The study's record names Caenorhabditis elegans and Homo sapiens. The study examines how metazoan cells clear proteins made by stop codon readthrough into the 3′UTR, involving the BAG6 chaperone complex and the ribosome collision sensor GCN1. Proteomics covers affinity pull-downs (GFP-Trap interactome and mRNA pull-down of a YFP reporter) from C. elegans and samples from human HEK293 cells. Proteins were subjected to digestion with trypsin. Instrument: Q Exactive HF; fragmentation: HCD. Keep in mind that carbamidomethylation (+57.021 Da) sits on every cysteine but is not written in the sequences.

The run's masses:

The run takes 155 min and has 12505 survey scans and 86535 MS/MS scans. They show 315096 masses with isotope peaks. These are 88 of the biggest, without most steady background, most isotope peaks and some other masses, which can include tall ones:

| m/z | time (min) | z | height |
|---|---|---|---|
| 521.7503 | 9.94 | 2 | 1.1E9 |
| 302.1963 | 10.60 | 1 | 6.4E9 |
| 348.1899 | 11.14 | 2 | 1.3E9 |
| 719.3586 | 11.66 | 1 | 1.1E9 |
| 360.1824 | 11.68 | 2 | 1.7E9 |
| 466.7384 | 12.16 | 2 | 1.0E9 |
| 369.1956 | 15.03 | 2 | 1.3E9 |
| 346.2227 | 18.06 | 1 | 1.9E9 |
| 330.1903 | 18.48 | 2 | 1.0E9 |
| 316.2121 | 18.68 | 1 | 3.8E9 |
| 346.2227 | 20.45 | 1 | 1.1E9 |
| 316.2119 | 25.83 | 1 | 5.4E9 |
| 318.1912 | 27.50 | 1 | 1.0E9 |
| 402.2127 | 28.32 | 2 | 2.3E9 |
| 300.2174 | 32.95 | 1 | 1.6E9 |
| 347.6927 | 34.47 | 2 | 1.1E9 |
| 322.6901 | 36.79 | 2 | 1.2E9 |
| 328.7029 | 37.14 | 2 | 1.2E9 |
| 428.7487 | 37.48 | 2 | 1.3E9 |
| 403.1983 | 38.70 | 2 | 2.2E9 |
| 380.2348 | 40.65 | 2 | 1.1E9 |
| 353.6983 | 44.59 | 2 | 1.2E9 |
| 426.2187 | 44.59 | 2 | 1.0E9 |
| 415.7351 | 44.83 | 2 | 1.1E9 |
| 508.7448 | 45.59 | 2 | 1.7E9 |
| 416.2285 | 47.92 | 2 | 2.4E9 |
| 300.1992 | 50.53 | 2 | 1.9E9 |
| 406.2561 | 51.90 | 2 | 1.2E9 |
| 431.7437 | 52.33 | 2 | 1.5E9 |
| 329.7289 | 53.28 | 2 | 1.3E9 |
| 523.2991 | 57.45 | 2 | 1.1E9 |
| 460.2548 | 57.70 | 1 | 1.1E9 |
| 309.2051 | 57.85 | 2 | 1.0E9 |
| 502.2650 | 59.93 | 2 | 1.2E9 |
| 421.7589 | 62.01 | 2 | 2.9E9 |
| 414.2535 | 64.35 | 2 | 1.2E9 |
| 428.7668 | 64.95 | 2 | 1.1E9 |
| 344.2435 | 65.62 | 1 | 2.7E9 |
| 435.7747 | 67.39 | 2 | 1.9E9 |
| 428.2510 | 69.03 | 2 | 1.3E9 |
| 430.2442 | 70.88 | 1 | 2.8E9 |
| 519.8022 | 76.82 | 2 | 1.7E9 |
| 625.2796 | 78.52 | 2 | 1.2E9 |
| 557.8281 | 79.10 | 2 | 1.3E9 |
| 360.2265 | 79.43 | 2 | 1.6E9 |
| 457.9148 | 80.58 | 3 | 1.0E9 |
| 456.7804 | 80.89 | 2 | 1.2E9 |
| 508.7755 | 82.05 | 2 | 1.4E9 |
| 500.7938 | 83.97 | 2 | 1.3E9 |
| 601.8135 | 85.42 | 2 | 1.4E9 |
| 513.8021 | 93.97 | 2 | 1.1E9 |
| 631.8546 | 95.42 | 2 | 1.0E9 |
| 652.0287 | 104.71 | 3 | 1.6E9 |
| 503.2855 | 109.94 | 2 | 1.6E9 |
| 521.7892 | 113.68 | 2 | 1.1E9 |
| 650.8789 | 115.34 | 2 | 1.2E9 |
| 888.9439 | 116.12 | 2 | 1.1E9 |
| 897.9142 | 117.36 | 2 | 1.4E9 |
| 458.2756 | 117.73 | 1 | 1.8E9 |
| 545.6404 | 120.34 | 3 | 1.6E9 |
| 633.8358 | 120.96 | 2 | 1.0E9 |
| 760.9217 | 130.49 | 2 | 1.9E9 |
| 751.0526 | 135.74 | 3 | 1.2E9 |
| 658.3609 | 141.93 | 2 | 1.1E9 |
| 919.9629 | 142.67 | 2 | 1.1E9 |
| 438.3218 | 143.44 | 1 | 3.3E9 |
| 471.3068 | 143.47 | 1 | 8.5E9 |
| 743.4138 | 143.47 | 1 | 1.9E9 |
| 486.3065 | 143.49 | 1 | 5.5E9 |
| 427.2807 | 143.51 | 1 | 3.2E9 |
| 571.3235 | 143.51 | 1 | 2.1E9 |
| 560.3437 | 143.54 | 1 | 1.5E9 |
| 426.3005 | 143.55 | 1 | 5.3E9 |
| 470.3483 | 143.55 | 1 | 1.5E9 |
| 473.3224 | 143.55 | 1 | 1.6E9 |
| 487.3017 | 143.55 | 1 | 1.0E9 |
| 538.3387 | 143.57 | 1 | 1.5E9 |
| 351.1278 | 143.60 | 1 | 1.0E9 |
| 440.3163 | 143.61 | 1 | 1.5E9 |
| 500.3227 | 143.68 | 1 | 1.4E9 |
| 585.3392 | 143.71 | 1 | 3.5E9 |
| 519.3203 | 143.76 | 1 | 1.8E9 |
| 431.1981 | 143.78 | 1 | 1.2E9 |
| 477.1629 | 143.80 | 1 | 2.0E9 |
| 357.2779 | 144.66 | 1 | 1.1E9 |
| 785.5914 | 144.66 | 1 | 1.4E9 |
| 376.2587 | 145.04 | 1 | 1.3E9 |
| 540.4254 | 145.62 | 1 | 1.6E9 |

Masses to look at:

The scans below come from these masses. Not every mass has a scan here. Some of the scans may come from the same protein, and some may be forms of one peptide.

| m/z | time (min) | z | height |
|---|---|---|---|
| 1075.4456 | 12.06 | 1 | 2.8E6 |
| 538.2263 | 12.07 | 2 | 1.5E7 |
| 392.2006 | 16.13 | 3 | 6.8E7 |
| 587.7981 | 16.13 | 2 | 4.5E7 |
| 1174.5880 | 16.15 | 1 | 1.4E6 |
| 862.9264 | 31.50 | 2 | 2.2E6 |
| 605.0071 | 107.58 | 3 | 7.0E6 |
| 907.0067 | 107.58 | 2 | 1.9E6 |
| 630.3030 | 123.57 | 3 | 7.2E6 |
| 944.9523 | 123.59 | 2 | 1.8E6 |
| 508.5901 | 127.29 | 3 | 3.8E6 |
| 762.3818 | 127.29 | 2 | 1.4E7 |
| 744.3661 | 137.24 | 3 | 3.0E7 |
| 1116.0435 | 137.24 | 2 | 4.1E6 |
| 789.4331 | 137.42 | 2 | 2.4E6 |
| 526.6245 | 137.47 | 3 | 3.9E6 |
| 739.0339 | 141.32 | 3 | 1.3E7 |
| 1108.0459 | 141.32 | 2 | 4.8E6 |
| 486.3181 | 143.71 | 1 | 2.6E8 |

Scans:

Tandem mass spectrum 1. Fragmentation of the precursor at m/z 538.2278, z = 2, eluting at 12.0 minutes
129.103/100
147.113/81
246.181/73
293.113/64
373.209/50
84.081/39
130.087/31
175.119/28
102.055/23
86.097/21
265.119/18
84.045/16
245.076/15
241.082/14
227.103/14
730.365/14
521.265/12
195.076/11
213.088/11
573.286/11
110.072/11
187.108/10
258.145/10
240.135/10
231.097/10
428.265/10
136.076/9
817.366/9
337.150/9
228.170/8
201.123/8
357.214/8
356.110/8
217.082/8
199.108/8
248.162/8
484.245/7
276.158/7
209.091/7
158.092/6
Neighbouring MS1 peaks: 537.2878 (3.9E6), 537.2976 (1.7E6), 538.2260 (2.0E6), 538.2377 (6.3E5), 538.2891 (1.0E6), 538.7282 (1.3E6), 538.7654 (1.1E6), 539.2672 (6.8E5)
Matched peaks: y1-H2O at 129.103, y1 at 147.113, y3 at 373.209, imm(K-NH3) at 84.081, y1-NH3 at 130.087, a1 at 102.055, imm(E-H2O) at 84.045, b2-H2O at 241.082, y5 at 573.286, y2-H2O at 258.145, a2 at 231.097, y7 at 817.366, b3-H2O at 356.110, y4-H2O at 484.245, y2 at 276.158
First choice: EEDEAEPEK
Match confidence: near certain
Close rivals: none close
Protein: Nop domain-containing protein (nol-58, O45012)

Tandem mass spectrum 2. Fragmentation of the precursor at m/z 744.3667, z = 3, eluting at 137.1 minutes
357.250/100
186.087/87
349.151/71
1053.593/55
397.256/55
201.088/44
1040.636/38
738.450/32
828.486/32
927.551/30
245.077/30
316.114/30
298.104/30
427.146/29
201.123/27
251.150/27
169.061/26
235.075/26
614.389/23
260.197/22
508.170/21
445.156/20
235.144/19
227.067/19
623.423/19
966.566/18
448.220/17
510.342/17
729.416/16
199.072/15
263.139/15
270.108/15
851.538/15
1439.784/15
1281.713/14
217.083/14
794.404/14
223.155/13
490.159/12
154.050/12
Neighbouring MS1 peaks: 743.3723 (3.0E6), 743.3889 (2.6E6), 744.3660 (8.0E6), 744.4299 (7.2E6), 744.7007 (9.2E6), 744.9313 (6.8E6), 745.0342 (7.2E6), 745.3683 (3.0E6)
Matched peaks: y9 at 1053.593, y3 at 397.256, y6 at 738.450, b2 at 245.077, b3 at 316.114, b3-H2O at 298.104, b4-H2O at 427.146, y2 at 260.197, b4 at 445.156, b2-H2O at 227.067, y5 at 623.423, y8 at 966.566, y4 at 510.342, y7 at 851.538, y13 at 1439.784, y11 at 1281.713, a2 at 217.083
First choice: EDAEISM[Oxidation]GTDISDIDLIHIK
Match confidence: near certain
Close rivals: none close
Protein: Nop domain-containing protein (nol-58, O45012)

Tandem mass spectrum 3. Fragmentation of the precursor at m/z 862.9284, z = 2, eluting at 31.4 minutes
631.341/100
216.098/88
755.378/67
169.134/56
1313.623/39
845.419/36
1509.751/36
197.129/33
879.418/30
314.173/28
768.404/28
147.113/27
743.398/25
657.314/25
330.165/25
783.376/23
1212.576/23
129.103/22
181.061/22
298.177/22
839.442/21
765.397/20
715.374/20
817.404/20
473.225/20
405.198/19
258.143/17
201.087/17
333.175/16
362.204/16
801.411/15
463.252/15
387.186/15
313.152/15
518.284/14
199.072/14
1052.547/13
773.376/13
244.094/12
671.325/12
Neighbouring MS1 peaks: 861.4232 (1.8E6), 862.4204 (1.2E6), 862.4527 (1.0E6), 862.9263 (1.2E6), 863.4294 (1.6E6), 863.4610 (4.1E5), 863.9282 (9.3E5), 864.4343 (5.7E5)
Matched peaks: nothing assigned
First choice: no confident match

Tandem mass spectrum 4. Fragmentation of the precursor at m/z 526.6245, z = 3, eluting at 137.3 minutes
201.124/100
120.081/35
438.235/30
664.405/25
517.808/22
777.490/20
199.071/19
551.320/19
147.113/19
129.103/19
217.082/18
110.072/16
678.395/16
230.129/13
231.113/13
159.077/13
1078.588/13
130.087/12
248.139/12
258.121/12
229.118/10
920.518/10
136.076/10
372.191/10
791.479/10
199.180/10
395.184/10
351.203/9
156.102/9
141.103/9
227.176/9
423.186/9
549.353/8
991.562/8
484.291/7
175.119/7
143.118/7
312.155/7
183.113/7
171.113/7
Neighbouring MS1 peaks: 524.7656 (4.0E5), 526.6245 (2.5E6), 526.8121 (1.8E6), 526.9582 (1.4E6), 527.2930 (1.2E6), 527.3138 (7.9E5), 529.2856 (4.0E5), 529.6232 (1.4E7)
Matched peaks: a2 at 201.124, imm(F) at 120.081, y1 at 147.113, y1-H2O at 129.103, y5 at 678.395, internal TG at 159.077, y9 at 1078.588, y1-NH3 at 130.087, b2 at 229.118, y7 at 920.518, y6 at 791.479, y4 at 549.353, y8 at 991.562, internal GL-CO at 143.118, b3-H2O at 312.155, internal GL at 171.113
First choice: DITGLSAEIEVFRK
Match confidence: near certain
Close rivals: none close
Protein: Intermediate filament protein ifc-2 (ifc-2, Q21067)

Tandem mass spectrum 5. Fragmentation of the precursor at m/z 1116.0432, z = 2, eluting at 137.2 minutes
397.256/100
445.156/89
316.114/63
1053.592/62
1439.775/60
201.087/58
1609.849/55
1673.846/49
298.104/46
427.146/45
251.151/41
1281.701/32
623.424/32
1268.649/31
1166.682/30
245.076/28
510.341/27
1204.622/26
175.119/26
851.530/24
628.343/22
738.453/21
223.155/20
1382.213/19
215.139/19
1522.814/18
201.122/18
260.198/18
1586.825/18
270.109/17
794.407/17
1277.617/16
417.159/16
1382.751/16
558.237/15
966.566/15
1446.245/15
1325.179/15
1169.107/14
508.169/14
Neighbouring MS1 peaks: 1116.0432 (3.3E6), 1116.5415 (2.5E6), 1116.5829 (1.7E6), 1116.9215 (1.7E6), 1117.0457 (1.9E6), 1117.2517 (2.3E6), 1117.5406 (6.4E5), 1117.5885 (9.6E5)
The same neutral mass as scan 2, in a different charge state and at about the same time. Recurring here: that scan's y4, y5, y6, y7, y8, y9, y11 and y13.
Matched peaks: y3 at 397.256, b4 at 445.156, b3 at 316.114, y9 at 1053.592, y13 at 1439.775, internal AE at 201.087, y15-CH4SO at 1609.849, y15 at 1673.846, b3-H2O at 298.104, b4-H2O at 427.146, internal IH at 251.151, y11 at 1281.701, y5 at 623.424, y10 at 1166.682, b2 at 245.076, y4 at 510.341, y7 at 851.530, y6 at 738.453, internal IH-CO at 223.155, y14-CH4SO at 1522.814, internal IS at 201.122, y2 at 260.198, y14 at 1586.825, a4 at 417.159, y12 at 1382.751, b5 at 558.237, y8 at 966.566
First choice: EDAEISM[Oxidation]GTDISDIDLIHIK
Match confidence: near certain
Close rivals: none close
Protein: Nop domain-containing protein (nol-58, O45012)

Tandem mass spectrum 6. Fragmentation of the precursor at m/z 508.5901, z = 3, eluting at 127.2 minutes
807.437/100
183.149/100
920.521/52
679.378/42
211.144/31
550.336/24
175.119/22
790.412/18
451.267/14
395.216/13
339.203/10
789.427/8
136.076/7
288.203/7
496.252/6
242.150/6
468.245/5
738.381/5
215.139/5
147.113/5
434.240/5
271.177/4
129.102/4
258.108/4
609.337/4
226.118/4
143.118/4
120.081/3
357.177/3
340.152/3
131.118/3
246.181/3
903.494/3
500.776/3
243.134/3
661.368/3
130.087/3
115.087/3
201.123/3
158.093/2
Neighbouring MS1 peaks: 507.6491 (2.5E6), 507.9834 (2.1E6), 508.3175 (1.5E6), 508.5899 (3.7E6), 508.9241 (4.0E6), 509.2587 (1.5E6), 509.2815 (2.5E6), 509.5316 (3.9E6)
Matched peaks: y1 at 175.119, imm(Y) at 136.076, y4 at 496.252, y6 at 738.381, y5 at 609.337, a2 at 143.118, y1-NH3 at 158.093
First choice: GLCDQVIELSAYR
Match confidence: very likely
Close rivals: none close
Protein: Nop domain-containing protein (nol-58, O45012)

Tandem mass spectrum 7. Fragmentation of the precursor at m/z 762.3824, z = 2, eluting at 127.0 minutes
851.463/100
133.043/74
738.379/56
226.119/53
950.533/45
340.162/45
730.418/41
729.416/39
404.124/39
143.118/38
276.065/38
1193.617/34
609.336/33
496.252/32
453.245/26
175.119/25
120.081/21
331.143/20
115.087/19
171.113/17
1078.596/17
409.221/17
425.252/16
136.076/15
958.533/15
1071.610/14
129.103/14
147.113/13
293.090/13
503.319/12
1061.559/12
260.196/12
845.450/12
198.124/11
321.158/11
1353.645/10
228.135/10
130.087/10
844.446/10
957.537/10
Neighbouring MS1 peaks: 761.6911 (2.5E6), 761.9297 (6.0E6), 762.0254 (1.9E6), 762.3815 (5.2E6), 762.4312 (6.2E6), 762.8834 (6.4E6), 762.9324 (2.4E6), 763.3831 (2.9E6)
The same neutral mass as scan 6, in a different charge state and at about the same time. Recurring here: that scan's y1, y4, y5 and y6.
Matched peaks: y7 at 851.463, imm(C(cam)) at 133.043, y6 at 738.379, y8 at 950.533, internal CDQ at 404.124, a2 at 143.118, internal CD at 276.065, y10 at 1193.617, y5 at 609.336, y4 at 496.252, y1 at 175.119, b3 at 331.143, b2 at 171.113, y9 at 1078.596, y3 at 409.221, imm(Y) at 136.076, y9-NH3 at 1061.559, y2-NH3 at 321.158, y11 at 1353.645, internal QV at 228.135
First choice: GLCDQVIELSAYR
Match confidence: near certain
Close rivals: none close
Protein: Nop domain-containing protein (nol-58, O45012)

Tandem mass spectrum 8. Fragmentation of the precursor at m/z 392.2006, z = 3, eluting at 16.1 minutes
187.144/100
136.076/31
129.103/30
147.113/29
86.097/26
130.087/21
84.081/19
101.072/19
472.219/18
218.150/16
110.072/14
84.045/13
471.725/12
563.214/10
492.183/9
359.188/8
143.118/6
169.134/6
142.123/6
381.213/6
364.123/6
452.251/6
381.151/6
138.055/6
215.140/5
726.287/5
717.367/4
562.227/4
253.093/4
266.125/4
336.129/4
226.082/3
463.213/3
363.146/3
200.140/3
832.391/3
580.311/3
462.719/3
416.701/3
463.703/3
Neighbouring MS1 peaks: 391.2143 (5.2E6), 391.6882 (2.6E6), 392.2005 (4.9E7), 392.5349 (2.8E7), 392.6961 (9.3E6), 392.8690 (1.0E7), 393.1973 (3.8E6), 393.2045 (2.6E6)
Matched peaks: a2 at 187.144, imm(Y) at 136.076, y1-H2O at 129.103, y1 at 147.113, imm(L/I) at 86.097, y1-NH3 at 130.087, imm(K-NH3) at 84.081, imm(Q) at 101.072, y8-NH3^2 at 472.219, y2 at 218.150, imm(H) at 110.072, imm(Q-NH3) at 84.045, y8-H2O^2 at 471.725, y6^2 at 359.188, y3 at 381.213, y4 at 452.251, internal QDH at 381.151, b2 at 215.140, y6 at 717.367, internal DH at 253.093, internal HQ at 266.125, y2-H2O at 200.140, y7 at 832.391, y5 at 580.311, y7^2 at 416.701
First choice: TIQDHQAYAK
Match confidence: near certain
Close rivals: none close
Protein: Nop domain-containing protein (nol-58, O45012)

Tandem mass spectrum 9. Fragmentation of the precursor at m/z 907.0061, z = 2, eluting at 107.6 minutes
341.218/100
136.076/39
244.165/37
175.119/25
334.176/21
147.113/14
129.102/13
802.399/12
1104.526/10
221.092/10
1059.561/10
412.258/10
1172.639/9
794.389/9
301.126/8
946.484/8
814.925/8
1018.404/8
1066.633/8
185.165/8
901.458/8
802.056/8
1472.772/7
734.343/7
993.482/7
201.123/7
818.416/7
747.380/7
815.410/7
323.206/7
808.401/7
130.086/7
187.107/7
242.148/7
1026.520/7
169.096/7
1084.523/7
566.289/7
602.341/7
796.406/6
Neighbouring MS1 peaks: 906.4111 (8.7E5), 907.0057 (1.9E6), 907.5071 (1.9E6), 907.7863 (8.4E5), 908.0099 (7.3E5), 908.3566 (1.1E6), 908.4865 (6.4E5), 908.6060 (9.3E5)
Matched peaks: y3 at 341.218, imm(Y) at 136.076, y2 at 244.165, b3 at 334.176, y1 at 147.113, y1-H2O at 129.102, b2 at 221.092, b9 at 1059.561, y4 at 412.258, b10 at 1172.639, b8 at 946.484, y10 at 1066.633, b13 at 1472.772, b7 at 818.416, b6 at 747.380, y3-H2O at 323.206, y1-NH3 at 130.086, internal QL at 242.148, internal AP at 169.096, y11^2 at 602.341
First choice: YGLIYHAQLITQAPPK
Match confidence: near certain
Close rivals: none close
Protein: Nop domain-containing protein (nol-58, O45012)

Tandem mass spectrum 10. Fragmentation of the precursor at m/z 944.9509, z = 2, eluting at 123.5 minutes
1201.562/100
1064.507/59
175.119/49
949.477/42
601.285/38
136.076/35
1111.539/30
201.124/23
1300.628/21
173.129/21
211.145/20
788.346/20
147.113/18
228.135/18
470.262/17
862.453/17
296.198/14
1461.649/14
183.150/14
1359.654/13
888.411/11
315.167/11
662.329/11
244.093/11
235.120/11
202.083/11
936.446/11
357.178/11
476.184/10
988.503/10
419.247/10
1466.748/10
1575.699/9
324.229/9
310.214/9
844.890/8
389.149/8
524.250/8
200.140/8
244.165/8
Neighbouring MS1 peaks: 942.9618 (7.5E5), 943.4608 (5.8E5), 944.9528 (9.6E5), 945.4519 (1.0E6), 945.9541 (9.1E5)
Matched peaks: y10 at 1201.562, y9 at 1064.507, y1 at 175.119, y8 at 949.477, y10^2 at 601.285, b2 at 201.124, y11 at 1300.628, a2 at 173.129, y13^2 at 788.346, internal IN at 228.135, internal INEL at 470.262, y7 at 862.453, b3-H2O at 296.198, y15^2 at 888.411, internal SIN at 315.167, y5 at 662.329, internal NE at 244.093, precursor-NH3^2 at 936.446, internal INE at 357.178, internal SLN[Deamidated]C at 476.184, y3 at 419.247, y13 at 1575.699, y14^2 at 844.890, internal LN[Deamidated]C at 389.149, y9-NH3^2 at 524.250, internal IN-CO at 200.140
First choice: LSLN[Deamidated]CVHDSSINELMR
Match confidence: very likely
Close rivals: none close
Protein: Nop domain-containing protein (nol-58, O45012)

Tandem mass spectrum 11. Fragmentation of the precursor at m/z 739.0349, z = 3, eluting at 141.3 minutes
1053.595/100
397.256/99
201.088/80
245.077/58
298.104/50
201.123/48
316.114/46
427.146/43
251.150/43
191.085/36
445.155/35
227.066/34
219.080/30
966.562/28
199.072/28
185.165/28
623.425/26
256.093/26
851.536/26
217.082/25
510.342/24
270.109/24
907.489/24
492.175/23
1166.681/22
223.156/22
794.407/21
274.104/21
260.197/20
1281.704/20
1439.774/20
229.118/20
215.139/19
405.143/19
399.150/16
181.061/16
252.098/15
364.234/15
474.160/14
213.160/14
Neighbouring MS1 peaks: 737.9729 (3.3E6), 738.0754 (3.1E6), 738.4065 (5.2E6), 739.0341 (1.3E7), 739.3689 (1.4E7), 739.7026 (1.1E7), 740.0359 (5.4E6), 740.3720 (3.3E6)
Relative to scan 5, the neutral mass is about 15.99 Da lighter. The peaks in common include scan 5's y4, y5, y7, y8, y9, y10, y11 and y13.
Matched peaks: y9 at 1053.595, y3 at 397.256, internal AE at 201.088, b2 at 245.077, b3-H2O at 298.104, internal IS at 201.123, b3 at 316.114, b4-H2O at 427.146, internal IH at 251.150, internal SM-CO at 191.085, b4 at 445.155, b2-H2O at 227.066, internal SM at 219.080, y8 at 966.562, y5 at 623.425, internal GTD-H2O at 256.093, y7 at 851.536, a2 at 217.082, y4 at 510.342, y10 at 1166.681, internal IH-CO at 223.156, internal GTD at 274.104, y2 at 260.197, y11 at 1281.704, y13 at 1439.774, internal DI at 229.118, internal MGTD at 405.143, internal LIH at 364.234
First choice: EDAEISMGTDISDIDLIHIK
Match confidence: near certain
Close rivals: none close
Protein: Nop domain-containing protein (nol-58, O45012)

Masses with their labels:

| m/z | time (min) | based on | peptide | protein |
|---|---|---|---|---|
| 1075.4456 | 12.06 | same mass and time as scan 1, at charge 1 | EEDEAEPEK | nol-58 |
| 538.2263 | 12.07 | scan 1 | EEDEAEPEK | nol-58 |
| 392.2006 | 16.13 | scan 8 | TIQDHQAYAK | nol-58 |
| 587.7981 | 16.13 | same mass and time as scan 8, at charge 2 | TIQDHQAYAK | nol-58 |
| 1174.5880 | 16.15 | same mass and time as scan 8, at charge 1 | TIQDHQAYAK | nol-58 |
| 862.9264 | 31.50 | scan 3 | no label | - |
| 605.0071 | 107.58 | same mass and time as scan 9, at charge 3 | YGLIYHAQLITQAPPK | nol-58 |
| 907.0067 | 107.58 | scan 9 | YGLIYHAQLITQAPPK | nol-58 |
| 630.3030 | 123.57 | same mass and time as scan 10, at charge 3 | LSLN[Deamidated]CVHDSSINELMR | nol-58 |
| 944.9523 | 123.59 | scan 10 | LSLN[Deamidated]CVHDSSINELMR | nol-58 |
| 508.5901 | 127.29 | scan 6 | GLCDQVIELSAYR | nol-58 |
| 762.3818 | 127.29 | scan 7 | GLCDQVIELSAYR | nol-58 |
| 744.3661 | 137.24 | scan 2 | EDAEISM[Oxidation]GTDISDIDLIHIK | nol-58 |
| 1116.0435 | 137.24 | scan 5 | EDAEISM[Oxidation]GTDISDIDLIHIK | nol-58 |
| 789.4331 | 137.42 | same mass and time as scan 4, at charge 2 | DITGLSAEIEVFRK | ifc-2 |
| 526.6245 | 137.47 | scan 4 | DITGLSAEIEVFRK | ifc-2 |
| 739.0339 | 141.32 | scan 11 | EDAEISMGTDISDIDLIHIK | nol-58 |
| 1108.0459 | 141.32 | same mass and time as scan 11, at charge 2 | EDAEISMGTDISDIDLIHIK | nol-58 |
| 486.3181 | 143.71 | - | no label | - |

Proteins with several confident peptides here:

- Scans 1, 2, 5, 6, 7, 8, 9, 10 and 11: 6 peptides of Nop domain-containing protein (nol-58, O45012). These scans cover residues 101-116, 195-204, 234-266, 336-351 and 460-468 of its 487 residues.